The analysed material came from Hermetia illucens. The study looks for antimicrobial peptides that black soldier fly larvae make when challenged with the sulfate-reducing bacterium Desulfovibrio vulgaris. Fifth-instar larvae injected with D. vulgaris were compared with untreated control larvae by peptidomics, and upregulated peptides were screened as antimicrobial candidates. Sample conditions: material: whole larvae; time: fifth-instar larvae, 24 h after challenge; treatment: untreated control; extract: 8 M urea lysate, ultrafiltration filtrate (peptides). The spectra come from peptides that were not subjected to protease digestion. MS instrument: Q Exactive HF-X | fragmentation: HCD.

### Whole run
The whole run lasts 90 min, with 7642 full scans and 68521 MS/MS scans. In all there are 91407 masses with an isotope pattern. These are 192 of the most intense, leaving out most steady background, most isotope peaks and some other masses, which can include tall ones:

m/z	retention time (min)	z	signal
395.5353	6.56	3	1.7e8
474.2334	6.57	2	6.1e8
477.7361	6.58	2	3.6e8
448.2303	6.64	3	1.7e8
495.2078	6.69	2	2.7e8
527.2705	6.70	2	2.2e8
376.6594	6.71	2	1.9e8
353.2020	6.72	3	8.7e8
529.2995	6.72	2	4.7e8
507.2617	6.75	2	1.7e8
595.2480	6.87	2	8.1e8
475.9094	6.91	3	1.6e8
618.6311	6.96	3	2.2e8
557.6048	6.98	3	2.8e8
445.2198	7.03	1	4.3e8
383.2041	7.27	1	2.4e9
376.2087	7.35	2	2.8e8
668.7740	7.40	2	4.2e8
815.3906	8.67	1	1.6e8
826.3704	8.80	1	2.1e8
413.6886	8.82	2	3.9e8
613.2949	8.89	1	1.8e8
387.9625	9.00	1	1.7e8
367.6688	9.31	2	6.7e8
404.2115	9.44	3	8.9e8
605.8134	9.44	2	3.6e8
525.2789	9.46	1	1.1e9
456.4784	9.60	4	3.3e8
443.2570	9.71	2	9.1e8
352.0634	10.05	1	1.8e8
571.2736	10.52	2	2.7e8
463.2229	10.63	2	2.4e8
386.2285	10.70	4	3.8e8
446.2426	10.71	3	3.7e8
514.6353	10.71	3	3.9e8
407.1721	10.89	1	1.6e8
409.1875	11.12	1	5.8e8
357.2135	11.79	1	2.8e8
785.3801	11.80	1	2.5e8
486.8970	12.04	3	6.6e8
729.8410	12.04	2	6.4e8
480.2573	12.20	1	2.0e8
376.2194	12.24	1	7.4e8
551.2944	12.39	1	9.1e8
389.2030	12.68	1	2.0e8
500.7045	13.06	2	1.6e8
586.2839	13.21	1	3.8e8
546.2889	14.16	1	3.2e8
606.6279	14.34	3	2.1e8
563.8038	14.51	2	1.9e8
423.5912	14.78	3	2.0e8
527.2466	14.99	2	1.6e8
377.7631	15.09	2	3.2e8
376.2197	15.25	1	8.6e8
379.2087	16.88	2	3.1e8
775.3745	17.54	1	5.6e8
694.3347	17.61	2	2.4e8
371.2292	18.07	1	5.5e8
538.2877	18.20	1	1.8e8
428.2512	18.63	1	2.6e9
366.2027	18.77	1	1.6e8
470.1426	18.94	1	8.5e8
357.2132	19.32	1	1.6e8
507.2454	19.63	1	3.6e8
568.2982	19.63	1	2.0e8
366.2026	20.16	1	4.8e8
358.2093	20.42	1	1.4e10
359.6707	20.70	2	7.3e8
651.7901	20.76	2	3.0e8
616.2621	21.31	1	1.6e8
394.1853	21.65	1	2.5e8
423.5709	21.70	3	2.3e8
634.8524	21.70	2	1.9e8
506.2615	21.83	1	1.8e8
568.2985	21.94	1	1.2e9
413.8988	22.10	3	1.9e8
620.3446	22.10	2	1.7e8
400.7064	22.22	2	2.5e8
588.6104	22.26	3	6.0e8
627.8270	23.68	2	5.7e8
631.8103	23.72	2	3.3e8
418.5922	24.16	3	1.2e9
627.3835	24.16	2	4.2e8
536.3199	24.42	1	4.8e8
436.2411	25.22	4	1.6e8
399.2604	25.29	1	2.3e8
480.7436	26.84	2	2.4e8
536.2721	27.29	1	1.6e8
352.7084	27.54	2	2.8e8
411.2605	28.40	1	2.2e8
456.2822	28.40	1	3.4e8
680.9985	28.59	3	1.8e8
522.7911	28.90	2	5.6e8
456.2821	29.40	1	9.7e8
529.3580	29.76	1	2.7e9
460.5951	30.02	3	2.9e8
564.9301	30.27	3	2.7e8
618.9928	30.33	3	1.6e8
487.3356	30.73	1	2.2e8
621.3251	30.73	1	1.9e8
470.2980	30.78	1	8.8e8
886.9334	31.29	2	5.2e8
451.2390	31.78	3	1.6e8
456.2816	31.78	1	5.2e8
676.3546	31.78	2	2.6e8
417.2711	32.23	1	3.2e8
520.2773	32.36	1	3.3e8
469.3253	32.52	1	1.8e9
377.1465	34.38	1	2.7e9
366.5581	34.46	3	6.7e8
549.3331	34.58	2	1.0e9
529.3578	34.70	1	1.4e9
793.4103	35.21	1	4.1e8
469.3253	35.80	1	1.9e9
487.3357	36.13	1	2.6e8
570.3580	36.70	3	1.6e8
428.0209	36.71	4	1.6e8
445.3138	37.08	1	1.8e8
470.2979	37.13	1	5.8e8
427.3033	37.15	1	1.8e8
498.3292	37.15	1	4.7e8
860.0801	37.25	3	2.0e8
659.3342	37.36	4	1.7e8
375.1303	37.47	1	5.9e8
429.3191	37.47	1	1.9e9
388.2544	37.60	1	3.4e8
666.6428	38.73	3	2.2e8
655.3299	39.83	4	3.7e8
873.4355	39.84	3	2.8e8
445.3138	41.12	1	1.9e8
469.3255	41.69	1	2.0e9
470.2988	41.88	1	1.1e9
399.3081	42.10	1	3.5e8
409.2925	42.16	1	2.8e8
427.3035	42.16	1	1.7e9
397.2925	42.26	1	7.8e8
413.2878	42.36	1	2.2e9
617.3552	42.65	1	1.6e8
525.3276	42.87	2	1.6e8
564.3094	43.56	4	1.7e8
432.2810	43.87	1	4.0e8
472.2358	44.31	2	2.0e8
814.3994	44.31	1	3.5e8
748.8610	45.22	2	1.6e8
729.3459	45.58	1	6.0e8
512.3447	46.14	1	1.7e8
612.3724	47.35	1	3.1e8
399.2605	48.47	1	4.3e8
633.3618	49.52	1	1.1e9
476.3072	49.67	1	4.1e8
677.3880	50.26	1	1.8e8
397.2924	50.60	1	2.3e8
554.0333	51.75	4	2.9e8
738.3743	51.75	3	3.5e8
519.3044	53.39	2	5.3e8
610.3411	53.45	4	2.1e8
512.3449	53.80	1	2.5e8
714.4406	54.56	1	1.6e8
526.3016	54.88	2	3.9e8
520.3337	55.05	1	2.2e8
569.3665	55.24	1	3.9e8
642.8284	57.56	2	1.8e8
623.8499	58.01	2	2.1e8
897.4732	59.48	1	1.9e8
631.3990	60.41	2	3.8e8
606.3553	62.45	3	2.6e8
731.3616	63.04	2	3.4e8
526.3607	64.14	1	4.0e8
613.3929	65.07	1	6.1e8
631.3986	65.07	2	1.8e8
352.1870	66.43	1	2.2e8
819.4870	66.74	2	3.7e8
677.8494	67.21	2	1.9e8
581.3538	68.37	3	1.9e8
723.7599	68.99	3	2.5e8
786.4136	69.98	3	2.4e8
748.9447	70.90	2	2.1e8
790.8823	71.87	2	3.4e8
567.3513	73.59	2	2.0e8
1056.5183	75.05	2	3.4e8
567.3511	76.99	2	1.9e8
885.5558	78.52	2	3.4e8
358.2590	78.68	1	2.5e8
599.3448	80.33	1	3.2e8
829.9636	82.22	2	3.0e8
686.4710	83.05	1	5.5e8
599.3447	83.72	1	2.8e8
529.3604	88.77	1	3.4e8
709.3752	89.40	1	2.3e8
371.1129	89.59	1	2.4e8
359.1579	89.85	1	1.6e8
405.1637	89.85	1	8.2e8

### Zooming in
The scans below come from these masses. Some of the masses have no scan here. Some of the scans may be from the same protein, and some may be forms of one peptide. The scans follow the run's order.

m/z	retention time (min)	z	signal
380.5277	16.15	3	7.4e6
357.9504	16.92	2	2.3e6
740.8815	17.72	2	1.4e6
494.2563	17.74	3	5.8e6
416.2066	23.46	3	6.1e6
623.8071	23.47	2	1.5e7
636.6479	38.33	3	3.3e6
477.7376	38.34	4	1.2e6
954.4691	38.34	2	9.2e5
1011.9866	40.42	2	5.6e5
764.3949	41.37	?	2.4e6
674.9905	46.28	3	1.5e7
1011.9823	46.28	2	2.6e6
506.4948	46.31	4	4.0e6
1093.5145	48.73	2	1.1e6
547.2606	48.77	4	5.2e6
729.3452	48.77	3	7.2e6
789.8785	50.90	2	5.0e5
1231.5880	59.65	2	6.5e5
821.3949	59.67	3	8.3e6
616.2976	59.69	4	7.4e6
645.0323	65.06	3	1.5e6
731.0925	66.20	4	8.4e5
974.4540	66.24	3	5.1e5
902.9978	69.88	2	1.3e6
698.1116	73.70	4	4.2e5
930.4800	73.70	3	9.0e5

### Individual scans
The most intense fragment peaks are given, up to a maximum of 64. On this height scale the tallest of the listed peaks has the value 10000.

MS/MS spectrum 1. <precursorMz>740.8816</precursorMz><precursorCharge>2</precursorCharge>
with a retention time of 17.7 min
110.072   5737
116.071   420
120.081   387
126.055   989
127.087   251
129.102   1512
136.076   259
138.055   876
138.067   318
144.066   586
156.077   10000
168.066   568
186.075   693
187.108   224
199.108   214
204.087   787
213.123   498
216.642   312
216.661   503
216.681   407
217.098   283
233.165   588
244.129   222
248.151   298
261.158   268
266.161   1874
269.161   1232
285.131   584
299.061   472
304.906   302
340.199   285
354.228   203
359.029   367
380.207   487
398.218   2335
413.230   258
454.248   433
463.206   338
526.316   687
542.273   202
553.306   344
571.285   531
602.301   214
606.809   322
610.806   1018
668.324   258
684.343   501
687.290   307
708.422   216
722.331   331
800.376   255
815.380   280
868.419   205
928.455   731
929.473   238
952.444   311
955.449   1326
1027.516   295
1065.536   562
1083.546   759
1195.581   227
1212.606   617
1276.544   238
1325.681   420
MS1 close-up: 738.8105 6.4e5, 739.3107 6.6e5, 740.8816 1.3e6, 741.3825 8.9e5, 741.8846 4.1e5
ID: IFHKSEADVNAIH (very high, 99%)
From: Uncharacterized protein (HERILL_LOCUS7955, A0A7R8UQI8)
Peak labels:
110.072   5737 (imm(H))
116.071   420 (?)
120.081   387 (imm(F))
126.055   989 (?)
127.087   251 (?)
129.102   1512 (?)
136.076   259 (?)
138.055   876 (?)
138.067   318 (y1-H2O)
144.066   586 (?)
156.077   10000 (y1)
168.066   568 (?)
186.075   693 (?)
187.108   224 (?)
199.108   214 (?)
204.087   787 (?)
213.123   498 (?)
216.642   312 (?)
216.661   503 (?)
216.681   407 (?)
217.098   283 (?)
233.165   588 (a2)
244.129   222 (?)
248.151   298 (?)
261.158   268 (b2)
266.161   1874 (internal-HK)
269.161   1232 (y2)
285.131   584 (?)
299.061   472 (?)
304.906   302 (?)
340.199   285 (y3)
354.228   203 (?)
359.029   367 (?)
380.207   487 (b3-H2O)
398.218   2335 (b3)
413.230   258 (internal-FHK)
454.248   433 (y4)
463.206   338 (?)
526.316   687 (b4)
542.273   202 (y10++)
553.306   344 (y5)
571.285   531 (b10++)
602.301   214 (y11-NH3++)
606.809   322 (b11++)
610.806   1018 (y11++)
668.324   258 (?)
684.343   501 (y12++)
687.290   307 (?)
708.422   216 (?)
722.331   331 (?)
800.376   255 (?)
815.380   280 (?)
868.419   205 (y8)
928.455   731 (b8)
929.473   238 (?)
952.444   311 (?)
955.449   1326 (y9)
1027.516   295 (b9)
1065.536   562 (y10-H2O)
1083.546   759 (y10)
1195.581   227 (b11-NH3)
1212.606   617 (b11)
1276.544   238 (?)
1325.681   420 (b12)

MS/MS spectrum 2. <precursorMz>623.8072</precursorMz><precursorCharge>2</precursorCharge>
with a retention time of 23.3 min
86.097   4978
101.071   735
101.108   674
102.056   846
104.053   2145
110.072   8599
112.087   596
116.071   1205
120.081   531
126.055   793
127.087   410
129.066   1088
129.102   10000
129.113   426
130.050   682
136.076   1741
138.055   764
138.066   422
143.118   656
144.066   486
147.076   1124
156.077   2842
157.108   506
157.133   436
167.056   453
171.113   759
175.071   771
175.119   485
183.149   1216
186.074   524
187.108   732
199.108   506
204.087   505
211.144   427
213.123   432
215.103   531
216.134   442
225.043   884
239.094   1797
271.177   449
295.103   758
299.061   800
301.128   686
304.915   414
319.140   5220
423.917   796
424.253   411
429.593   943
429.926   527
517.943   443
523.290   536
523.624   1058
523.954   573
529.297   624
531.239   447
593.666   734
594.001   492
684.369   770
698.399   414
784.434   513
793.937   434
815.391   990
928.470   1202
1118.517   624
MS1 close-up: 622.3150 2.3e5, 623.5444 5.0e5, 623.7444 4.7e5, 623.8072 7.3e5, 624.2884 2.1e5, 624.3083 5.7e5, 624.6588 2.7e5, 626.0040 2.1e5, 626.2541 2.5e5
ID: KSEADVNAIHY (very high, 99%)
From: Uncharacterized protein (HERILL_LOCUS7955, A0A7R8UQI8)
Peak labels:
86.097   4978 (imm(L/I))
101.071   735 (?)
101.108   674 (a1)
102.056   846 (imm(E))
104.053   2145 (?)
110.072   8599 (imm(H))
112.087   596 (?)
116.071   1205 (?)
120.081   531 (?)
126.055   793 (?)
127.087   410 (?)
129.066   1088 (?)
129.102   10000 (?)
129.113   426 (?)
130.050   682 (?)
136.076   1741 (imm(Y))
138.055   764 (?)
138.066   422 (?)
143.118   656 (?)
144.066   486 (?)
147.076   1124 (?)
156.077   2842 (?)
157.108   506 (?)
157.133   436 (?)
167.056   453 (?)
171.113   759 (?)
175.071   771 (?)
175.119   485 (?)
183.149   1216 (?)
186.074   524 (?)
187.108   732 (?)
199.108   506 (b2-NH3)
204.087   505 (?)
211.144   427 (?)
213.123   432 (?)
215.103   531 (?)
216.134   442 (b2)
225.043   884 (?)
239.094   1797 (?)
271.177   449 (?)
295.103   758 (?)
299.061   800 (?)
301.128   686 (y2-H2O)
304.915   414 (?)
319.140   5220 (y2)
423.917   796 (?)
424.253   411 (?)
429.593   943 (?)
429.926   527 (?)
517.943   443 (?)
523.290   536 (?)
523.624   1058 (?)
523.954   573 (?)
529.297   624 (?)
531.239   447 (b5)
593.666   734 (?)
594.001   492 (?)
684.369   770 (?)
698.399   414 (?)
784.434   513 (?)
793.937   434 (?)
815.391   990 (b8)
928.470   1202 (b9)
1118.517   624 (y10)

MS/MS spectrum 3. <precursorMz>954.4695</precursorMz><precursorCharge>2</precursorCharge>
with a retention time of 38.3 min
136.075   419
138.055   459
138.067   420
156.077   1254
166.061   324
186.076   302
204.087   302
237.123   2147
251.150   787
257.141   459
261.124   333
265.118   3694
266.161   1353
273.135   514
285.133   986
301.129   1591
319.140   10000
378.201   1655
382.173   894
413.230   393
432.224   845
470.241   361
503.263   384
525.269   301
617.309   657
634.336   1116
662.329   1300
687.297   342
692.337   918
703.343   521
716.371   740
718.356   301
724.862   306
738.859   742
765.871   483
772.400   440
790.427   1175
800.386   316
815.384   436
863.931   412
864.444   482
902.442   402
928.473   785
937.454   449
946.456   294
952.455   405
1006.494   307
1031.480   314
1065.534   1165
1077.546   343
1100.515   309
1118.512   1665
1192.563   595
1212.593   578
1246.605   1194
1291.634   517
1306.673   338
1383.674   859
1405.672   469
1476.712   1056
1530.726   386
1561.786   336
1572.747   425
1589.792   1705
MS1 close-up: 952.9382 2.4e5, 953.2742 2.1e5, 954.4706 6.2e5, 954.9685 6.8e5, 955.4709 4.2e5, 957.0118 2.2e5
Against scan 2, this peptide measures about 661.32 Da heavier. Shared peaks include that scan's y2 and y10. Moved by the same mass: scan 2's b5 to 1192.56 (b10 here), b8 to 1476.71 (b13 here), b9 to 1589.79 (b14 here).
ID: TYIFHKSEADVNAIHY (very high, 99%)
From: Uncharacterized protein (HERILL_LOCUS7955, A0A7R8UQI8)
Peak labels:
136.075   419 (imm(Y))
138.055   459 (?)
138.067   420 (?)
156.077   1254 (?)
166.061   324 (?)
186.076   302 (?)
204.087   302 (?)
237.123   2147 (a2)
251.150   787 (internal-IH)
257.141   459 (internal-FH-CO)
261.124   333 (?)
265.118   3694 (b2)
266.161   1353 (internal-HK)
273.135   514 (?)
285.133   986 (internal-FH)
301.129   1591 (y2-H2O)
319.140   10000 (y2)
378.201   1655 (b3)
382.173   894 (?)
413.230   393 (internal-FHK)
432.224   845 (y3)
470.241   361 (?)
503.263   384 (y4)
525.269   301 (b4)
617.309   657 (y5)
634.336   1116 (a5)
662.329   1300 (b5)
687.297   342 (?)
692.337   918 (y12++)
703.343   521 (b12++)
716.371   740 (y6)
718.356   301 (?)
724.862   306 (?)
738.859   742 (b13++)
765.871   483 (y13++)
772.400   440 (?)
790.427   1175 (b6)
800.386   316 (?)
815.384   436 (?)
863.931   412 (b15++)
864.444   482 (?)
902.442   402 (y8)
928.473   785 (?)
937.454   449 (?)
946.456   294 (?)
952.455   405 (?)
1006.494   307 (b8)
1031.480   314 (y9)
1065.534   1165 (?)
1077.546   343 (b9)
1100.515   309 (?)
1118.512   1665 (y10)
1192.563   595 (b10)
1212.593   578 (?)
1246.605   1194 (y11)
1291.634   517 (b11)
1306.673   338 (?)
1383.674   859 (y12)
1405.672   469 (b12)
1476.712   1056 (b13)
1530.726   386 (y13)
1561.786   336 (?)
1572.747   425 (?)
1589.792   1705 (b14)

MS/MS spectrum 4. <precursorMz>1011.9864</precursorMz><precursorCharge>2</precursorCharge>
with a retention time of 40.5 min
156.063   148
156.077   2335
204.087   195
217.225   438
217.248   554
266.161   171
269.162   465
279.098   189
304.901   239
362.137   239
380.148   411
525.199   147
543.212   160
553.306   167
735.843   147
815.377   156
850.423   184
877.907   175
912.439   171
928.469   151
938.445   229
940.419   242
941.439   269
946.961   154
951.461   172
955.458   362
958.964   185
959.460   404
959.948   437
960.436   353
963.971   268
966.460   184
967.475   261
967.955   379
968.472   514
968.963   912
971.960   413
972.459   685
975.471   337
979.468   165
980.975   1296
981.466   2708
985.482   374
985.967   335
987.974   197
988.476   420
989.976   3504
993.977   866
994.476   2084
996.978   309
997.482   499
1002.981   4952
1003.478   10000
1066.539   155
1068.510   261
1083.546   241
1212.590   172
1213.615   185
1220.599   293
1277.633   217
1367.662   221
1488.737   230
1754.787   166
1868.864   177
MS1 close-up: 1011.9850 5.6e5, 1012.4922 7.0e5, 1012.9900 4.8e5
Relative to scan 1, the neutral mass is about 542.21 Da heavier. The peaks in common include that scan's y1, y2, y5, y9 and y10. Moved by the same mass, divided by the ion's charge: scan 1's b3 to 940.42 (b7 here), b4 to 1068.51 (b8 here), b11 to 1754.79 (b15 here), b11++ to 877.91 (b15++ here).
ID: YDTYIFHKSEADVNAIH (very high, 99%)
From: Uncharacterized protein (HERILL_LOCUS7955, A0A7R8UQI8)
Peak labels:
156.063   148 (?)
156.077   2335 (y1)
204.087   195 (?)
217.225   438 (?)
217.248   554 (?)
266.161   171 (internal-HK)
269.162   465 (y2)
279.098   189 (b2)
304.901   239 (?)
362.137   239 (b3-H2O)
380.148   411 (b3)
525.199   147 (b4-H2O)
543.212   160 (b4)
553.306   167 (y5)
735.843   147 (b12++)
815.377   156 (?)
850.423   184 (?)
877.907   175 (b15++)
912.439   171 (?)
928.469   151 (?)
938.445   229 (?)
940.419   242 (b7)
941.439   269 (?)
946.961   154 (?)
951.461   172 (?)
955.458   362 (y9)
958.964   185 (?)
959.460   404 (?)
959.948   437 (?)
960.436   353 (?)
963.971   268 (?)
966.460   184 (?)
967.475   261 (?)
967.955   379 (?)
968.472   514 (?)
968.963   912 (?)
971.960   413 (?)
972.459   685 (?)
975.471   337 (?)
979.468   165 (?)
980.975   1296 (?)
981.466   2708 (?)
985.482   374 (?)
985.967   335 (?)
987.974   197 (?)
988.476   420 (?)
989.976   3504 (?)
993.977   866 (?)
994.476   2084 (?)
996.978   309 (?)
997.482   499 (?)
1002.981   4952 (precursor-H2O++)
1003.478   10000 (precursor-NH3++)
1066.539   155 (?)
1068.510   261 (b8)
1083.546   241 (y10)
1212.590   172 (?)
1213.615   185 (?)
1220.599   293 (y11)
1277.633   217 (?)
1367.662   221 (y12)
1488.737   230 (?)
1754.787   166 (b15)
1868.864   177 (?)

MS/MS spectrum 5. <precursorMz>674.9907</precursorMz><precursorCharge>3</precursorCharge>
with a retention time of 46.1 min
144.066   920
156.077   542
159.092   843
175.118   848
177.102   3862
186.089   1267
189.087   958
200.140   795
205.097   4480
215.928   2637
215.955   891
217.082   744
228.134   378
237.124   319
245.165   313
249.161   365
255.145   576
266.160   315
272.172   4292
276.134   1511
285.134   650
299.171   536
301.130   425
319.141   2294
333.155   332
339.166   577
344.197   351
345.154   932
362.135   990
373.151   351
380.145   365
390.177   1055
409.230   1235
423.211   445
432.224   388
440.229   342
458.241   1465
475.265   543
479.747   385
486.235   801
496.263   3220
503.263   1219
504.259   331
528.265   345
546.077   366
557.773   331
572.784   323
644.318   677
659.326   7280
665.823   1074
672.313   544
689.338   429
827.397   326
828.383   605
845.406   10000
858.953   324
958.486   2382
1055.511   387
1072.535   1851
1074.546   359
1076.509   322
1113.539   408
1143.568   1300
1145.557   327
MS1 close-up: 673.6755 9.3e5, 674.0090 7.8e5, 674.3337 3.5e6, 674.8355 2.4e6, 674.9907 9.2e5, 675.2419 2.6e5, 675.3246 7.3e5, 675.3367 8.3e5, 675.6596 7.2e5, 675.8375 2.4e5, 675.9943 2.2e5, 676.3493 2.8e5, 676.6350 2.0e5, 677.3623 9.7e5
Compared with scan 3, the neutral mass is about 115.03 Da heavier. Shared peaks include that scan's y2, y3 and y4. Shifted by that mass: that scan's b2 to 380.15 (b3 here).
ID: DTYIFHKSEADVNAIHY (high, 90%)
From: Uncharacterized protein (HERILL_LOCUS7955, A0A7R8UQI8)
Peak labels:
144.066   920 (?)
156.077   542 (?)
159.092   843 (?)
175.118   848 (?)
177.102   3862 (?)
186.089   1267 (?)
189.087   958 (a2)
200.140   795 (?)
205.097   4480 (?)
215.928   2637 (?)
215.955   891 (?)
217.082   744 (b2)
228.134   378 (?)
237.124   319 (?)
245.165   313 (?)
249.161   365 (?)
255.145   576 (?)
266.160   315 (?)
272.172   4292 (?)
276.134   1511 (?)
285.134   650 (?)
299.171   536 (?)
301.130   425 (y2-H2O)
319.141   2294 (y2)
333.155   332 (?)
339.166   577 (?)
344.197   351 (?)
345.154   932 (?)
362.135   990 (b3-H2O)
373.151   351 (?)
380.145   365 (b3)
390.177   1055 (?)
409.230   1235 (?)
423.211   445 (?)
432.224   388 (y3)
440.229   342 (?)
458.241   1465 (?)
475.265   543 (?)
479.747   385 (?)
486.235   801 (?)
496.263   3220 (?)
503.263   1219 (y4)
504.259   331 (?)
528.265   345 (?)
546.077   366 (?)
557.773   331 (?)
572.784   323 (?)
644.318   677 (?)
659.326   7280 (?)
665.823   1074 (?)
672.313   544 (?)
689.338   429 (?)
827.397   326 (?)
828.383   605 (?)
845.406   10000 (?)
858.953   324 (?)
958.486   2382 (?)
1055.511   387 (?)
1072.535   1851 (?)
1074.546   359 (?)
1076.509   322 (?)
1113.539   408 (?)
1143.568   1300 (?)
1145.557   327 (?)

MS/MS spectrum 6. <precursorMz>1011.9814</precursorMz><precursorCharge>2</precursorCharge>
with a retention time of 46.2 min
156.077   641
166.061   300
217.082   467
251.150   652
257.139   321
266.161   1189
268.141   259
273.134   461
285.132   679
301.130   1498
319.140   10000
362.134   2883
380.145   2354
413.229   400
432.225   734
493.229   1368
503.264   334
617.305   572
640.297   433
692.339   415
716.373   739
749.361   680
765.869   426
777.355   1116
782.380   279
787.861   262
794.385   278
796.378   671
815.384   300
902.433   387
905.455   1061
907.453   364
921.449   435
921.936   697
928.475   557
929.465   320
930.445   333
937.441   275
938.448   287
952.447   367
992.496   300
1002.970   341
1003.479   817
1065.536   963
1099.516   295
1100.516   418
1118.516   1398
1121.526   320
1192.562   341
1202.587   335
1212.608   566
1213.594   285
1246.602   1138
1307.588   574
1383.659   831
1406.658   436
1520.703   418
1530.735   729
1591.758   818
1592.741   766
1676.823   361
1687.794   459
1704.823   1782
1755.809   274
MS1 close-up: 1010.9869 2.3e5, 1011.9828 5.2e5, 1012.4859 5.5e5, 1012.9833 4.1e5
Same neutral mass as scan 5, at another charge and at about the same time. Shared peaks include scan 5's b2, b3, y2, y3 and y4.
ID: DTYIFHKSEADVNAIHY (very high, 99%)
From: Uncharacterized protein (HERILL_LOCUS7955, A0A7R8UQI8)
Peak labels:
156.077   641 (?)
166.061   300 (?)
217.082   467 (b2)
251.150   652 (internal-IH)
257.139   321 (internal-FH-CO)
266.161   1189 (internal-HK)
268.141   259 (?)
273.134   461 (?)
285.132   679 (internal-FH)
301.130   1498 (y2-H2O)
319.140   10000 (y2)
362.134   2883 (b3-H2O)
380.145   2354 (b3)
413.229   400 (internal-FHK)
432.225   734 (y3)
493.229   1368 (b4)
503.264   334 (y4)
617.305   572 (y5)
640.297   433 (b5)
692.339   415 (y12++)
716.373   739 (y6)
749.361   680 (a6)
765.869   426 (y13++)
777.355   1116 (b6)
782.380   279 (?)
787.861   262 (b14-NH3++)
794.385   278 (?)
796.378   671 (b14++)
815.384   300 (?)
902.433   387 (y8)
905.455   1061 (b7)
907.453   364 (?)
921.449   435 (b16++)
921.936   697 (?)
928.475   557 (?)
929.465   320 (?)
930.445   333 (?)
937.441   275 (?)
938.448   287 (?)
952.447   367 (?)
992.496   300 (?)
1002.970   341 (precursor-H2O++)
1003.479   817 (precursor-NH3++)
1065.536   963 (?)
1099.516   295 (?)
1100.516   418 (?)
1118.516   1398 (y10)
1121.526   320 (b9)
1192.562   341 (b10)
1202.587   335 (?)
1212.608   566 (?)
1213.594   285 (?)
1246.602   1138 (y11)
1307.588   574 (b11)
1383.659   831 (y12)
1406.658   436 (b12)
1520.703   418 (b13)
1530.735   729 (y13)
1591.758   818 (?)
1592.741   766 (?)
1676.823   361 (a15)
1687.794   459 (b15-NH3)
1704.823   1782 (b15)
1755.809   274 (?)

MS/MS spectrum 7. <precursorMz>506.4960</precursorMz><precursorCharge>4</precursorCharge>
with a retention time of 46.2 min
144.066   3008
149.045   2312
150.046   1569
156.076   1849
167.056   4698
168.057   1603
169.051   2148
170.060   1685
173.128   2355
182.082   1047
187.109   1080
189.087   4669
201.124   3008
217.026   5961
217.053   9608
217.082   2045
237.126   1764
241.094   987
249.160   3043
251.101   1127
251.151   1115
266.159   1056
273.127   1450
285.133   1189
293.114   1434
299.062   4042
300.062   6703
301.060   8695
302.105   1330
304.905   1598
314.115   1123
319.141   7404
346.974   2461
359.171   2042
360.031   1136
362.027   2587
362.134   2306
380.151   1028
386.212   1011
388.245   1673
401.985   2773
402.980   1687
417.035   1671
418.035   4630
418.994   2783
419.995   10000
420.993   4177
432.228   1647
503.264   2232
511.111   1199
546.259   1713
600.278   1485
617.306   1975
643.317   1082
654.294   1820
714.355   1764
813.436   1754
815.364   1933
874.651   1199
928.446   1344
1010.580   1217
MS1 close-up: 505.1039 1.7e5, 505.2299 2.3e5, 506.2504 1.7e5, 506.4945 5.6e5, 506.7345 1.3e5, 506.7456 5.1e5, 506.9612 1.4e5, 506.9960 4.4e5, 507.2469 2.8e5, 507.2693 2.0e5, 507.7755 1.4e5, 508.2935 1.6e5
The same neutral mass as scan 5, at another charge and at about the same time. Recurring here: that scan's b2, b3, y2, y3 and y4.
ID: DTYIFHKSEADVNAIHY (very high, 99%)
From: Uncharacterized protein (HERILL_LOCUS7955, A0A7R8UQI8)
Peak labels:
144.066   3008 (?)
149.045   2312 (?)
150.046   1569 (?)
156.076   1849 (?)
167.056   4698 (?)
168.057   1603 (?)
169.051   2148 (?)
170.060   1685 (?)
173.128   2355 (?)
182.082   1047 (y1)
187.109   1080 (?)
189.087   4669 (a2)
201.124   3008 (?)
217.026   5961 (?)
217.053   9608 (?)
217.082   2045 (b2)
237.126   1764 (?)
241.094   987 (?)
249.160   3043 (?)
251.101   1127 (?)
251.151   1115 (?)
266.159   1056 (?)
273.127   1450 (?)
285.133   1189 (?)
293.114   1434 (?)
299.062   4042 (?)
300.062   6703 (?)
301.060   8695 (?)
302.105   1330 (?)
304.905   1598 (?)
314.115   1123 (?)
319.141   7404 (y2)
346.974   2461 (?)
359.171   2042 (?)
360.031   1136 (?)
362.027   2587 (?)
362.134   2306 (b3-H2O)
380.151   1028 (b3)
386.212   1011 (?)
388.245   1673 (?)
401.985   2773 (?)
402.980   1687 (?)
417.035   1671 (?)
418.035   4630 (?)
418.994   2783 (?)
419.995   10000 (?)
420.993   4177 (?)
432.228   1647 (y3)
503.264   2232 (y4)
511.111   1199 (?)
546.259   1713 (?)
600.278   1485 (y5-NH3)
617.306   1975 (y5)
643.317   1082 (?)
654.294   1820 (b11++)
714.355   1764 (?)
813.436   1754 (?)
815.364   1933 (?)
874.651   1199 (?)
928.446   1344 (?)
1010.580   1217 (?)

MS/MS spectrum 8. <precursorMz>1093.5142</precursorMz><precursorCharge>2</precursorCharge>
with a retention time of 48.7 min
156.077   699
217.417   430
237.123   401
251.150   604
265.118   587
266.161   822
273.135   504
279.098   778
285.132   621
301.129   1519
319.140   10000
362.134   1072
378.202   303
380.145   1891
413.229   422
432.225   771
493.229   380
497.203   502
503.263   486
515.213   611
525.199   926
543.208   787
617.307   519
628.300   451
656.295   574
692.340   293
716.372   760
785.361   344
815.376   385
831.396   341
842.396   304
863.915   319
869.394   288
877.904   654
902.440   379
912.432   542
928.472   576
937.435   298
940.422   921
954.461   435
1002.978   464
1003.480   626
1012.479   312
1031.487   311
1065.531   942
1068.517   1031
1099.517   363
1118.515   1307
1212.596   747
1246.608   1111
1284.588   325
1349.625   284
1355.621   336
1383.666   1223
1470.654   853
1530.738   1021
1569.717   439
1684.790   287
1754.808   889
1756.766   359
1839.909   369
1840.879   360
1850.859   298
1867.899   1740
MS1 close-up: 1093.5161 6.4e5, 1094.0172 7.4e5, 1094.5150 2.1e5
Relative to scan 4, this peptide measures about 163.06 Da heavier. The peaks in common include scan 4's b2, b3, b4, b7, b8, b15 and b15++. Shifted by that mass: that scan's y1 to 319.14 (y2 here), y2 to 432.23 (y3 here), y5 to 716.37 (y6 here), y9 to 1118.52 (y10 here), y10 to 1246.61 (y11 here).
ID: YDTYIFHKSEADVNAIHY (very high, 99%)
From: Uncharacterized protein (HERILL_LOCUS7955, A0A7R8UQI8)
Peak labels:
156.077   699 (?)
217.417   430 (?)
237.123   401 (internal-TY-CO)
251.150   604 (internal-IH)
265.118   587 (internal-TY)
266.161   822 (internal-HK)
273.135   504 (?)
279.098   778 (b2)
285.132   621 (internal-FH)
301.129   1519 (y2-H2O)
319.140   10000 (y2)
362.134   1072 (b3-H2O)
378.202   303 (internal-TYI)
380.145   1891 (b3)
413.229   422 (internal-FHK)
432.225   771 (y3)
493.229   380 (internal-DTYI)
497.203   502 (?)
503.263   486 (y4)
515.213   611 (a4)
525.199   926 (b4-H2O)
543.208   787 (b4)
617.307   519 (y5)
628.300   451 (a5)
656.295   574 (b5)
692.340   293 (y12++)
716.372   760 (y6)
785.361   344 (b13++)
815.376   385 (?)
831.396   341 (y7)
842.396   304 (b14++)
863.915   319 (?)
869.394   288 (b15-NH3++)
877.904   654 (b15++)
902.440   379 (y8)
912.432   542 (a7)
928.472   576 (?)
937.435   298 (?)
940.422   921 (b7)
954.461   435 (y16++)
1002.978   464 (b17++)
1003.480   626 (y17-NH3++)
1012.479   312 (?)
1031.487   311 (y9)
1065.531   942 (?)
1068.517   1031 (b8)
1099.517   363 (?)
1118.515   1307 (y10)
1212.596   747 (?)
1246.608   1111 (y11)
1284.588   325 (b10)
1349.625   284 (?)
1355.621   336 (b11)
1383.666   1223 (y12)
1470.654   853 (b12)
1530.738   1021 (y13)
1569.717   439 (b13)
1684.790   287 (?)
1754.808   889 (b15)
1756.766   359 (?)
1839.909   369 (?)
1840.879   360 (?)
1850.859   298 (b16-NH3)
1867.899   1740 (b16)

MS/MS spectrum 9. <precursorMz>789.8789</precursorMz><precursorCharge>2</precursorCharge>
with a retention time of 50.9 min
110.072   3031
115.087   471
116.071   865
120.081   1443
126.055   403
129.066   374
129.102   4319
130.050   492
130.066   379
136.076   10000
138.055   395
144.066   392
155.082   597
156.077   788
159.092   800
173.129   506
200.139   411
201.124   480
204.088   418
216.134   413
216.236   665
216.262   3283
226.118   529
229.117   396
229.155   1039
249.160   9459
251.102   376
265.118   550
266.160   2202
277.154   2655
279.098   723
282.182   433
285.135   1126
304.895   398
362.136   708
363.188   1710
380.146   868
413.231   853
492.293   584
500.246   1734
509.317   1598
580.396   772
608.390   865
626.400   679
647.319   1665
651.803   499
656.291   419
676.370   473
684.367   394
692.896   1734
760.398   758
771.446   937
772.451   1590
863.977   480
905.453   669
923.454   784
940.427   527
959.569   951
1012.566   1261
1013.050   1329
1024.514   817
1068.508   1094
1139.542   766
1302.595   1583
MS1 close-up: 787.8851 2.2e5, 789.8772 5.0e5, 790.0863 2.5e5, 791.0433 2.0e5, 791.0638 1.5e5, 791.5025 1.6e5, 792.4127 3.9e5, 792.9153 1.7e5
ID: YIYDTYIFHKSE (very high, 99%)
From: Uncharacterized protein (HERILL_LOCUS7955, A0A7R8UQI8)
Peak labels:
110.072   3031 (imm(H))
115.087   471 (?)
116.071   865 (?)
120.081   1443 (imm(F))
126.055   403 (?)
129.066   374 (?)
129.102   4319 (?)
130.050   492 (y1-H2O)
130.066   379 (?)
136.076   10000 (imm(Y))
138.055   395 (?)
144.066   392 (?)
155.082   597 (?)
156.077   788 (?)
159.092   800 (?)
173.129   506 (?)
200.139   411 (?)
201.124   480 (?)
204.088   418 (?)
216.134   413 (internal-KS)
216.236   665 (?)
216.262   3283 (?)
226.118   529 (?)
229.117   396 (?)
229.155   1039 (?)
249.160   9459 (a2)
251.102   376 (internal-YD-CO)
265.118   550 (internal-TY)
266.160   2202 (internal-HK)
277.154   2655 (b2)
279.098   723 (internal-YD)
282.182   433 (?)
285.135   1126 (internal-FH)
304.895   398 (?)
362.136   708 (internal-YDT-H2O)
363.188   1710 (y3)
380.146   868 (internal-YDT)
413.231   853 (internal-FHK)
492.293   584 (?)
500.246   1734 (y4)
509.317   1598 (?)
580.396   772 (?)
608.390   865 (?)
626.400   679 (?)
647.319   1665 (y5)
651.803   499 (y10++)
656.291   419 (b5)
676.370   473 (?)
684.367   394 (?)
692.896   1734 (?)
760.398   758 (y6)
771.446   937 (?)
772.451   1590 (?)
863.977   480 (?)
905.453   669 (y7-H2O)
923.454   784 (y7)
940.427   527 (?)
959.569   951 (?)
1012.566   1261 (?)
1013.050   1329 (?)
1024.514   817 (y8)
1068.508   1094 (?)
1139.542   766 (y9)
1302.595   1583 (y10)

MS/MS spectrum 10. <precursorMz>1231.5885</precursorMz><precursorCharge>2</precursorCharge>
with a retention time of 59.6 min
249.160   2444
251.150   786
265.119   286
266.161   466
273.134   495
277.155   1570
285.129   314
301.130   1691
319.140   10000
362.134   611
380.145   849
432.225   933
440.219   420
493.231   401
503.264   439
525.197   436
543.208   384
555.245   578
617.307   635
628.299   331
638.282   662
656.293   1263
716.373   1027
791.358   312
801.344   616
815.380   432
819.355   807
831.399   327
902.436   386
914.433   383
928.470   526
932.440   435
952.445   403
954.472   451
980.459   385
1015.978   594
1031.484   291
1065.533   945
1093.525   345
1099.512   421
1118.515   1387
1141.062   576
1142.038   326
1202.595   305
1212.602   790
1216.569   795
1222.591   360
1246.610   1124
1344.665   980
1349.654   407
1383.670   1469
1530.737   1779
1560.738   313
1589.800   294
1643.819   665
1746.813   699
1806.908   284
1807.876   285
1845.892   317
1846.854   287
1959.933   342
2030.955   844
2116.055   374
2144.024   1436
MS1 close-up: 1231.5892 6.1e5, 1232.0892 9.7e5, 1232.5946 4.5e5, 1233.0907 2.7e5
Compared with scan 8, this peptide measures about 276.15 Da heavier. The peaks in common include that scan's y7, y8, y9, y10, y11, y12, y13 and y16++. Moved by the same mass: that scan's b2 to 555.25 (b4 here), b3 to 656.29 (b5 here), b4 to 819.36 (b6 here), b5 to 932.44 (b7 here), b7 to 1216.57 (b9 here).
ID: YIYDTYIFHKSEADVNAIHY (very high, 99%)
From: Uncharacterized protein (HERILL_LOCUS7955, A0A7R8UQI8)
Peak labels:
249.160   2444 (a2)
251.150   786 (internal-IH)
265.119   286 (internal-TY)
266.161   466 (internal-HK)
273.134   495 (?)
277.155   1570 (b2)
285.129   314 (?)
301.130   1691 (y2-H2O)
319.140   10000 (y2)
362.134   611 (internal-YDT-H2O)
380.145   849 (internal-YDT)
432.225   933 (y3)
440.219   420 (b3)
493.231   401 (internal-IYDT)
503.264   439 (y4)
525.197   436 (?)
543.208   384 (internal-YDTY)
555.245   578 (b4)
617.307   635 (y5)
628.299   331 (a5)
638.282   662 (b5-H2O)
656.293   1263 (b5)
716.373   1027 (y6)
791.358   312 (a6)
801.344   616 (b6-H2O)
815.380   432 (?)
819.355   807 (b6)
831.399   327 (y7)
902.436   386 (y8)
914.433   383 (b7-H2O)
928.470   526 (?)
932.440   435 (b7)
952.445   403 (?)
954.472   451 (y16++)
980.459   385 (b16++)
1015.978   594 (b17++)
1031.484   291 (y9)
1065.533   945 (?)
1093.525   345 (y18++)
1099.512   421 (?)
1118.515   1387 (y10)
1141.062   576 (b19++)
1142.038   326 (?)
1202.595   305 (?)
1212.602   790 (?)
1216.569   795 (b9)
1222.591   360 (precursor-H2O++)
1246.610   1124 (y11)
1344.665   980 (b10)
1349.654   407 (?)
1383.670   1469 (y12)
1530.737   1779 (y13)
1560.738   313 (b12)
1589.800   294 (?)
1643.819   665 (y14)
1746.813   699 (b14)
1806.908   284 (?)
1807.876   285 (?)
1845.892   317 (b15)
1846.854   287 (?)
1959.933   342 (b16)
2030.955   844 (b17)
2116.055   374 (a18)
2144.024   1436 (b18)

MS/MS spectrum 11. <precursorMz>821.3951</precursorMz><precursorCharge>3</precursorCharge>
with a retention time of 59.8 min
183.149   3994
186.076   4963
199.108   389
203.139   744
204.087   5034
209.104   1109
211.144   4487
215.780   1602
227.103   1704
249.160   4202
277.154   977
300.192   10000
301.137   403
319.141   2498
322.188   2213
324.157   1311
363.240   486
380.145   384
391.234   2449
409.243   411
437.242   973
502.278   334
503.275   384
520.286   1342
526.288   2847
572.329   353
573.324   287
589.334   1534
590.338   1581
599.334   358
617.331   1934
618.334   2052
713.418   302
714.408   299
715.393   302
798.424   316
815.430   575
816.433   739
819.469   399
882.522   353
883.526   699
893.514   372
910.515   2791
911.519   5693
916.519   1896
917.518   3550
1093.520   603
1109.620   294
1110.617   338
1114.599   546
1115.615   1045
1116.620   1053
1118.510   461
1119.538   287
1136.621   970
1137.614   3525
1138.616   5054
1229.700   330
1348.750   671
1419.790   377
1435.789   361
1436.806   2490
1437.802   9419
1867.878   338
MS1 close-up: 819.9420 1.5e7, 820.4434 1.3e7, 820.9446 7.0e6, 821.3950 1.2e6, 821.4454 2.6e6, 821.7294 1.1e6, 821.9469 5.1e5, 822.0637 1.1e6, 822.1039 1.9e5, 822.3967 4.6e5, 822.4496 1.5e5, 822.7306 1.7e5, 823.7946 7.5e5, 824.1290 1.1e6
The same neutral mass as scan 10, at another charge and at about the same time. Recurring here: scan 10's b2, y2, y10 and y18++.
ID: YIYDTYIFHKSEADVNAIHY (low, 60%)
From: Uncharacterized protein (HERILL_LOCUS7955, A0A7R8UQI8), if the peptide is right
Peak labels:
183.149   3994 (?)
186.076   4963 (?)
199.108   389 (?)
203.139   744 (?)
204.087   5034 (?)
209.104   1109 (?)
211.144   4487 (?)
215.780   1602 (?)
227.103   1704 (?)
249.160   4202 (a2)
277.154   977 (b2)
300.192   10000 (?)
301.137   403 (?)
319.141   2498 (y2)
322.188   2213 (?)
324.157   1311 (?)
363.240   486 (?)
380.145   384 (?)
391.234   2449 (?)
409.243   411 (?)
437.242   973 (?)
502.278   334 (?)
503.275   384 (?)
520.286   1342 (?)
526.288   2847 (?)
572.329   353 (?)
573.324   287 (?)
589.334   1534 (?)
590.338   1581 (?)
599.334   358 (?)
617.331   1934 (?)
618.334   2052 (?)
713.418   302 (?)
714.408   299 (?)
715.393   302 (?)
798.424   316 (?)
815.430   575 (?)
816.433   739 (?)
819.469   399 (?)
882.522   353 (?)
883.526   699 (?)
893.514   372 (?)
910.515   2791 (?)
911.519   5693 (?)
916.519   1896 (?)
917.518   3550 (?)
1093.520   603 (y18++)
1109.620   294 (?)
1110.617   338 (?)
1114.599   546 (?)
1115.615   1045 (?)
1116.620   1053 (?)
1118.510   461 (y10)
1119.538   287 (?)
1136.621   970 (?)
1137.614   3525 (?)
1138.616   5054 (?)
1229.700   330 (?)
1348.750   671 (?)
1419.790   377 (?)
1435.789   361 (?)
1436.806   2490 (?)
1437.802   9419 (?)
1867.878   338 (?)

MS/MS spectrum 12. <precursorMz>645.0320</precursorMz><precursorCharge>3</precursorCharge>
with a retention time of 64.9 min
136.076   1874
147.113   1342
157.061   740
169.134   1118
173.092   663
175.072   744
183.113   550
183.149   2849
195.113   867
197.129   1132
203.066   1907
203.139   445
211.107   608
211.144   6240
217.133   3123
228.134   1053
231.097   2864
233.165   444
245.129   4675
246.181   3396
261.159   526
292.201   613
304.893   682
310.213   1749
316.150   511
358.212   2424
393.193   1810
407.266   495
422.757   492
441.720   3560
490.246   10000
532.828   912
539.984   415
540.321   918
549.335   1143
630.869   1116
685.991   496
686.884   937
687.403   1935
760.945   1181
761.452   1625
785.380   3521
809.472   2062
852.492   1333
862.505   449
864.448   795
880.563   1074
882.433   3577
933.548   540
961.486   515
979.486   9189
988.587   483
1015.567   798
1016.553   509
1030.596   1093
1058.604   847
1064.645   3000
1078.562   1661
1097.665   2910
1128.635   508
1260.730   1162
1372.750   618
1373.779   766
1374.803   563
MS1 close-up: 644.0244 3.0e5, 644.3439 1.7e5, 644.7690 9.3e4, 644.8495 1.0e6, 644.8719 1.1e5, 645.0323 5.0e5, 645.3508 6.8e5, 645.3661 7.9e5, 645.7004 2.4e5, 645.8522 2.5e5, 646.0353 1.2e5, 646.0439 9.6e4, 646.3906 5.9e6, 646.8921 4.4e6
ID: SDLPFIYPLERKIDVK (very high, 99%)
From: Uncharacterized protein (HERILL_LOCUS7955, A0A7R8UQI8)
Peak labels:
136.076   1874 (imm(Y))
147.113   1342 (y1)
157.061   740 (?)
169.134   1118 (?)
173.092   663 (?)
175.072   744 (a2)
183.113   550 (?)
183.149   2849 (?)
195.113   867 (?)
197.129   1132 (?)
203.066   1907 (b2)
203.139   445 (?)
211.107   608 (?)
211.144   6240 (?)
217.133   3123 (?)
228.134   1053 (?)
231.097   2864 (?)
233.165   444 (?)
245.129   4675 (?)
246.181   3396 (y2)
261.159   526 (?)
292.201   613 (?)
304.893   682 (?)
310.213   1749 (?)
316.150   511 (b3)
358.212   2424 (?)
393.193   1810 (?)
407.266   495 (?)
422.757   492 (?)
441.720   3560 (?)
490.246   10000 (?)
532.828   912 (?)
539.984   415 (y13+++)
540.321   918 (?)
549.335   1143 (y9++)
630.869   1116 (y10++)
685.991   496 (?)
686.884   937 (?)
687.403   1935 (?)
760.945   1181 (y12++)
761.452   1625 (y12++ isotope)
785.380   3521 (?)
809.472   2062 (y13++)
852.492   1333 (?)
862.505   449 (?)
864.448   795 (?)
880.563   1074 (?)
882.433   3577 (?)
933.548   540 (?)
961.486   515 (?)
979.486   9189 (?)
988.587   483 (?)
1015.567   798 (?)
1016.553   509 (?)
1030.596   1093 (?)
1058.604   847 (?)
1064.645   3000 (?)
1078.562   1661 (?)
1097.665   2910 (y9)
1128.635   508 (?)
1260.730   1162 (y10)
1372.750   618 (?)
1373.779   766 (?)
1374.803   563 (?)

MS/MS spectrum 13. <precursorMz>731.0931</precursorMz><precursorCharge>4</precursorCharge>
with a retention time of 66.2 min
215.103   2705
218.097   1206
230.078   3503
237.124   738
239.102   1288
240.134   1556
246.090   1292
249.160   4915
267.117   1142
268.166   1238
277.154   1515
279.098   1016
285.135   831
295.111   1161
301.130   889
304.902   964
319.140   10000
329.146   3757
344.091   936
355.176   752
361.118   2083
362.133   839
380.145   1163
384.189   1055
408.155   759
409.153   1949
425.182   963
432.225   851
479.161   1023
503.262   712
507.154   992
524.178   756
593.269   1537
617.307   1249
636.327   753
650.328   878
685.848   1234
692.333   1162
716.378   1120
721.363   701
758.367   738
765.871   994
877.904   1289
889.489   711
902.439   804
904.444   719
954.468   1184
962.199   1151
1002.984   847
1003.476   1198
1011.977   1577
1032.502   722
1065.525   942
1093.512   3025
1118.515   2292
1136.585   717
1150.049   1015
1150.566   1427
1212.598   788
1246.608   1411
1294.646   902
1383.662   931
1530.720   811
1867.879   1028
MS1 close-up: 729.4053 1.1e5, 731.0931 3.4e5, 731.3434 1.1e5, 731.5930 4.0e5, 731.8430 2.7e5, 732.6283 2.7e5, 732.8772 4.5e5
Against scan 10, this peptide measures about 459.18 Da heavier. Recurring here: scan 10's y6, y8, y10, y11, y12, y13, y16++ and y18++.
ID: VDNMYIYDTYIFHKSEADVNAIHY (very high, 99%)
From: Uncharacterized protein (HERILL_LOCUS7955, A0A7R8UQI8)
Peak labels:
215.103   2705 (b2)
218.097   1206 (internal-NM-CO)
230.078   3503 (internal-DN)
237.124   738 (?)
239.102   1288 (?)
240.134   1556 (?)
246.090   1292 (internal-NM)
249.160   4915 (internal-YI-CO)
267.117   1142 (internal-MY-CO)
268.166   1238 (?)
277.154   1515 (internal-YI)
279.098   1016 (internal-YD)
285.135   831 (internal-FH)
295.111   1161 (internal-MY)
301.130   889 (y2-H2O)
304.902   964 (?)
319.140   10000 (y2)
329.146   3757 (b3)
344.091   936 (?)
355.176   752 (?)
361.118   2083 (internal-DNM)
362.133   839 (internal-YDT-H2O)
380.145   1163 (internal-YDT)
384.189   1055 (?)
408.155   759 (?)
409.153   1949 (internal-NMY)
425.182   963 (?)
432.225   851 (y3)
479.161   1023 (?)
503.262   712 (y4)
507.154   992 (?)
524.178   756 (internal-DNMY)
593.269   1537 (?)
617.307   1249 (y5)
636.327   753 (?)
650.328   878 (?)
685.848   1234 (?)
692.333   1162 (y12++)
716.378   1120 (y6)
721.363   701 (?)
758.367   738 (?)
765.871   994 (y13++)
877.904   1289 (?)
889.489   711 (?)
902.439   804 (y8)
904.444   719 (?)
954.468   1184 (y16++)
962.199   1151 (?)
1002.984   847 (y17-H2O++)
1003.476   1198 (y17-NH3++)
1011.977   1577 (y17++)
1032.502   722 (?)
1065.525   942 (?)
1093.512   3025 (y18++)
1118.515   2292 (y10)
1136.585   717 (?)
1150.049   1015 (y19++)
1150.566   1427 (?)
1212.598   788 (?)
1246.608   1411 (y11)
1294.646   902 (?)
1383.662   931 (y12)
1530.720   811 (y13)
1867.879   1028 (?)

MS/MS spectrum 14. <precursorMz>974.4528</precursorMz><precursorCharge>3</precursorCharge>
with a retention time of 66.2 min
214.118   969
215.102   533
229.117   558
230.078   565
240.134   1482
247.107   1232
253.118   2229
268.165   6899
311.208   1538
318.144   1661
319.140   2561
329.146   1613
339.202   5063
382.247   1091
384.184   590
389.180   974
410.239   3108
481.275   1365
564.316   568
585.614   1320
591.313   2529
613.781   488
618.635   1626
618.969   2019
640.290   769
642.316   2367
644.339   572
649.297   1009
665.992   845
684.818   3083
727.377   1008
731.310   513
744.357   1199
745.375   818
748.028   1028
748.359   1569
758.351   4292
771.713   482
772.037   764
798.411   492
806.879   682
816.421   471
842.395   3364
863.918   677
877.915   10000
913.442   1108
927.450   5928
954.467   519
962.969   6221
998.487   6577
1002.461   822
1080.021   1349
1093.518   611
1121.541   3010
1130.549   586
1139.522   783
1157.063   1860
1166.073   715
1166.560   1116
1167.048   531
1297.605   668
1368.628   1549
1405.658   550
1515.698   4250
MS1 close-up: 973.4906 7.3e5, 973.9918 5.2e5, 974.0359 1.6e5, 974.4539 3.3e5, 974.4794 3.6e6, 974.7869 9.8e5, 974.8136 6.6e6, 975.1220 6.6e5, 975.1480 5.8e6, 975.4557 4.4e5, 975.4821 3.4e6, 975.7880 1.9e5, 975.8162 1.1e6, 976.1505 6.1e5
Same neutral mass as scan 13, at another charge and at about the same time. The peaks in common include scan 13's b2, b3, y2, y16++ and y18++.
ID: VDNMYIYDTYIFHKSEADVNAIHY (low, 60%)
From: Uncharacterized protein (HERILL_LOCUS7955, A0A7R8UQI8), if the peptide is right
Peak labels:
214.118   969 (?)
215.102   533 (b2)
229.117   558 (?)
230.078   565 (?)
240.134   1482 (?)
247.107   1232 (?)
253.118   2229 (?)
268.165   6899 (?)
311.208   1538 (?)
318.144   1661 (?)
319.140   2561 (y2)
329.146   1613 (b3)
339.202   5063 (?)
382.247   1091 (?)
384.184   590 (?)
389.180   974 (?)
410.239   3108 (?)
481.275   1365 (?)
564.316   568 (?)
585.614   1320 (?)
591.313   2529 (?)
613.781   488 (?)
618.635   1626 (?)
618.969   2019 (?)
640.290   769 (?)
642.316   2367 (?)
644.339   572 (?)
649.297   1009 (?)
665.992   845 (?)
684.818   3083 (?)
727.377   1008 (?)
731.310   513 (?)
744.357   1199 (?)
745.375   818 (?)
748.028   1028 (?)
748.359   1569 (?)
758.351   4292 (?)
771.713   482 (?)
772.037   764 (?)
798.411   492 (?)
806.879   682 (?)
816.421   471 (?)
842.395   3364 (?)
863.918   677 (?)
877.915   10000 (?)
913.442   1108 (?)
927.450   5928 (?)
954.467   519 (y16++)
962.969   6221 (?)
998.487   6577 (?)
1002.461   822 (?)
1080.021   1349 (?)
1093.518   611 (y18++)
1121.541   3010 (?)
1130.549   586 (?)
1139.522   783 (?)
1157.063   1860 (?)
1166.073   715 (?)
1166.560   1116 (?)
1167.048   531 (?)
1297.605   668 (?)
1368.628   1549 (?)
1405.658   550 (?)
1515.698   4250 (?)

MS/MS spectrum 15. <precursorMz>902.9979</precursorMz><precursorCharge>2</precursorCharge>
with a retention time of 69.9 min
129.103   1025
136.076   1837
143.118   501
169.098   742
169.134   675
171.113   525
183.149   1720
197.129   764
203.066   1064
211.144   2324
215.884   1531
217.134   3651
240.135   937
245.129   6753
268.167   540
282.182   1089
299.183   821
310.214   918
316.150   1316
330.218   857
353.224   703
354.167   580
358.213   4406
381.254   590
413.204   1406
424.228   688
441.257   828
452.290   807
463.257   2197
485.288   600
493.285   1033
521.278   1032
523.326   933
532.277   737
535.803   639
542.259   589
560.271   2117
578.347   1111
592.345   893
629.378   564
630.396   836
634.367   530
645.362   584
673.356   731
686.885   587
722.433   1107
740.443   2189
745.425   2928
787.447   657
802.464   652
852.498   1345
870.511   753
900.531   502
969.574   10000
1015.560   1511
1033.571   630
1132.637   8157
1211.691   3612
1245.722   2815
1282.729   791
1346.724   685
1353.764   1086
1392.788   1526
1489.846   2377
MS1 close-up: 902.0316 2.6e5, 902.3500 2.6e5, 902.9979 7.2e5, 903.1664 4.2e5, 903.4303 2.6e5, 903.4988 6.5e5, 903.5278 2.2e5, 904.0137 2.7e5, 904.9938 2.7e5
Relative to scan 12, the neutral mass is about 128.09 Da lighter. The peaks in common include that scan's b2 and b3. Moved by the same mass, divided by the ion's charge: that scan's y9 to 969.57 (y8 here), y9++ to 485.29 (y8++ here), y10 to 1132.64 (y9 here), y13++ to 745.43 (y12++ here).
ID: SDLPFIYPLERKIDV (very high, 99%)
From: Uncharacterized protein (HERILL_LOCUS7955, A0A7R8UQI8)
Peak labels:
129.103   1025 (?)
136.076   1837 (imm(Y))
143.118   501 (?)
169.098   742 (?)
169.134   675 (?)
171.113   525 (?)
183.149   1720 (?)
197.129   764 (?)
203.066   1064 (b2)
211.144   2324 (?)
215.884   1531 (?)
217.134   3651 (?)
240.135   937 (?)
245.129   6753 (?)
268.167   540 (?)
282.182   1089 (?)
299.183   821 (?)
310.214   918 (?)
316.150   1316 (b3)
330.218   857 (?)
353.224   703 (?)
354.167   580 (?)
358.213   4406 (internal-LPF)
381.254   590 (?)
413.204   1406 (b4)
424.228   688 (?)
441.257   828 (?)
452.290   807 (?)
463.257   2197 (?)
485.288   600 (y8++)
493.285   1033 (?)
521.278   1032 (internal-PFIY)
523.326   933 (?)
532.277   737 (a5)
535.803   639 (?)
542.259   589 (b5-H2O)
560.271   2117 (b5)
578.347   1111 (?)
592.345   893 (?)
629.378   564 (?)
630.396   836 (y5)
634.367   530 (?)
645.362   584 (a6)
673.356   731 (b6)
686.885   587 (?)
722.433   1107 (?)
740.443   2189 (?)
745.425   2928 (y12++)
787.447   657 (?)
802.464   652 (?)
852.498   1345 (?)
870.511   753 (?)
900.531   502 (?)
969.574   10000 (y8)
1015.560   1511 (?)
1033.571   630 (?)
1132.637   8157 (y9)
1211.691   3612 (?)
1245.722   2815 (y10)
1282.729   791 (?)
1346.724   685 (?)
1353.764   1086 (?)
1392.788   1526 (y11)
1489.846   2377 (y12)
Another precursor seems to contribute: AAPLVAAPVAAAAPVFAARA (2+), giving 240.14 (b3) | 452.29 (b5) | 523.33 (b6) | 634.37 (y6) | 1211.69 (y13) | 1282.73 (y14) | 1353.76 (y15)

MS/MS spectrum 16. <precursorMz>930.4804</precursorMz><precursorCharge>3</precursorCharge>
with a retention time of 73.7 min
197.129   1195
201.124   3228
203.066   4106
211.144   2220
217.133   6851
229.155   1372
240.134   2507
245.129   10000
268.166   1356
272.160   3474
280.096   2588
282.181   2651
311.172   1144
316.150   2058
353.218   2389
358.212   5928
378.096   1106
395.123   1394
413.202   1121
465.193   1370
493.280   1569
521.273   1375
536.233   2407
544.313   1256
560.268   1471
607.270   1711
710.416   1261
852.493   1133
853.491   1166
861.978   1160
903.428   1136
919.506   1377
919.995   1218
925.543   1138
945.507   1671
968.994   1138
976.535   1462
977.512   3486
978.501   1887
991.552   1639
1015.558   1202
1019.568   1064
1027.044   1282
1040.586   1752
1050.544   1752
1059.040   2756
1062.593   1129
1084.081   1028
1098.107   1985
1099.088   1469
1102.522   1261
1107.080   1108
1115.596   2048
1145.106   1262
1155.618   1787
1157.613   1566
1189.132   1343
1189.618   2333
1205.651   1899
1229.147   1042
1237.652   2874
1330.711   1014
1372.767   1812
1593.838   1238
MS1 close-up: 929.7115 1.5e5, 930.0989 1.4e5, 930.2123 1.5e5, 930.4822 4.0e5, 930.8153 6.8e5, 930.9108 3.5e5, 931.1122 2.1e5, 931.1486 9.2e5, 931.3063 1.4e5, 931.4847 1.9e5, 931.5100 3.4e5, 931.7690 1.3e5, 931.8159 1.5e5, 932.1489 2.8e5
Relative to scan 12, this peptide measures about 856.35 Da heavier. Recurring here: that scan's b2 and b3. Shifted by that mass, divided by the ion's charge: scan 12's y2 to 1102.52 (y9 here), y9++ to 977.51 (y16++ here), y10++ to 1059.04 (y17++ here), y12++ to 1189.13 (y19++ here), y13++ to 1237.65 (y20++ here).
ID: SDLPFIYPLERKIDVKSFFVDNM[+15.9949] (high, 90%)
From: Uncharacterized protein (HERILL_LOCUS7955, A0A7R8UQI8)
Peak labels:
197.129   1195 (?)
201.124   3228 (?)
203.066   4106 (b2)
211.144   2220 (?)
217.133   6851 (?)
229.155   1372 (?)
240.134   2507 (?)
245.129   10000 (?)
268.166   1356 (?)
272.160   3474 (?)
280.096   2588 (y2)
282.181   2651 (?)
311.172   1144 (?)
316.150   2058 (b3)
353.218   2389 (?)
358.212   5928 (internal-LPF)
378.096   1106 (y3-NH3)
395.123   1394 (y3)
413.202   1121 (b4)
465.193   1370 (?)
493.280   1569 (?)
521.273   1375 (internal-PFIY)
536.233   2407 (?)
544.313   1256 (?)
560.268   1471 (b5)
607.270   1711 (?)
710.416   1261 (?)
852.493   1133 (?)
853.491   1166 (?)
861.978   1160 (?)
903.428   1136 (?)
919.506   1377 (?)
919.995   1218 (?)
925.543   1138 (?)
945.507   1671 (y16-CH4SO++)
968.994   1138 (y16-NH3++)
976.535   1462 (?)
977.512   3486 (y16++)
978.501   1887 (?)
991.552   1639 (?)
1015.558   1202 (?)
1019.568   1064 (?)
1027.044   1282 (y17-CH4SO++)
1040.586   1752 (?)
1050.544   1752 (?)
1059.040   2756 (y17++)
1062.593   1129 (?)
1084.081   1028 (?)
1098.107   1985 (?)
1099.088   1469 (?)
1102.522   1261 (y9)
1107.080   1108 (y18-NH3++)
1115.596   2048 (y18++)
1145.106   1262 (?)
1155.618   1787 (?)
1157.613   1566 (?)
1189.132   1343 (y19++)
1189.618   2333 (?)
1205.651   1899 (y20-CH4SO++)
1229.147   1042 (y20-NH3++)
1237.652   2874 (y20++)
1330.711   1014 (?)
1372.767   1812 (?)
1593.838   1238 (?)

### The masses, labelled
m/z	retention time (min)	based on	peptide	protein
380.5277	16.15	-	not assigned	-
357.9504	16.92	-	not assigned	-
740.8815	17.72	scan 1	IFHKSEADVNAIH	Uncharacterized protein (A0A7R8UQI8)
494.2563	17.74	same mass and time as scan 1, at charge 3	IFHKSEADVNAIH	Uncharacterized protein (A0A7R8UQI8)
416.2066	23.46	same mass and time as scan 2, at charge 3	KSEADVNAIHY	Uncharacterized protein (A0A7R8UQI8)
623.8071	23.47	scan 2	KSEADVNAIHY	Uncharacterized protein (A0A7R8UQI8)
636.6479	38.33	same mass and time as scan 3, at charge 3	TYIFHKSEADVNAIHY	Uncharacterized protein (A0A7R8UQI8)
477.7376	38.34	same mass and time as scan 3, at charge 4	TYIFHKSEADVNAIHY	Uncharacterized protein (A0A7R8UQI8)
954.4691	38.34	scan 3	TYIFHKSEADVNAIHY	Uncharacterized protein (A0A7R8UQI8)
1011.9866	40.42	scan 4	YDTYIFHKSEADVNAIH	Uncharacterized protein (A0A7R8UQI8)
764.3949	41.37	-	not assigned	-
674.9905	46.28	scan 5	DTYIFHKSEADVNAIHY	Uncharacterized protein (A0A7R8UQI8)
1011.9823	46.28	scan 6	DTYIFHKSEADVNAIHY	Uncharacterized protein (A0A7R8UQI8)
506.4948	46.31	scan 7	DTYIFHKSEADVNAIHY	Uncharacterized protein (A0A7R8UQI8)
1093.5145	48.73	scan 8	YDTYIFHKSEADVNAIHY	Uncharacterized protein (A0A7R8UQI8)
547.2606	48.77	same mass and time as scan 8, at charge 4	YDTYIFHKSEADVNAIHY	Uncharacterized protein (A0A7R8UQI8)
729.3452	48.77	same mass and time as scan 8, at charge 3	YDTYIFHKSEADVNAIHY	Uncharacterized protein (A0A7R8UQI8)
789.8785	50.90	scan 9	YIYDTYIFHKSE	Uncharacterized protein (A0A7R8UQI8)
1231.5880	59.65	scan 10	YIYDTYIFHKSEADVNAIHY	Uncharacterized protein (A0A7R8UQI8)
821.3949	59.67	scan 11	YIYDTYIFHKSEADVNAIHY (uncertain)	Uncharacterized protein (A0A7R8UQI8), if the peptide is right
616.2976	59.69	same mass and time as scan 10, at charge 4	YIYDTYIFHKSEADVNAIHY	Uncharacterized protein (A0A7R8UQI8)
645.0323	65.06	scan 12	SDLPFIYPLERKIDVK	Uncharacterized protein (A0A7R8UQI8)
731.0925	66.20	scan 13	VDNMYIYDTYIFHKSEADVNAIHY	Uncharacterized protein (A0A7R8UQI8)
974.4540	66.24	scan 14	VDNMYIYDTYIFHKSEADVNAIHY (uncertain)	Uncharacterized protein (A0A7R8UQI8), if the peptide is right
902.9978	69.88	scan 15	SDLPFIYPLERKIDV	Uncharacterized protein (A0A7R8UQI8)
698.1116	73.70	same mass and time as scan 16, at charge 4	SDLPFIYPLERKIDVKSFFVDNM[+15.9949]	Uncharacterized protein (A0A7R8UQI8)
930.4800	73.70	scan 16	SDLPFIYPLERKIDVKSFFVDNM[+15.9949]	Uncharacterized protein (A0A7R8UQI8)

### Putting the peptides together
- Scans 1, 2, 3, 4, 5, 6, 7, 8, 9, 10, 12, 13, 15 and 16: 12 peptides of Uncharacterized protein (HERILL_LOCUS7955, A0A7R8UQI8). These scans cover residues 669-711 of its 711 residues. Scans 11 and 14 may belong here too.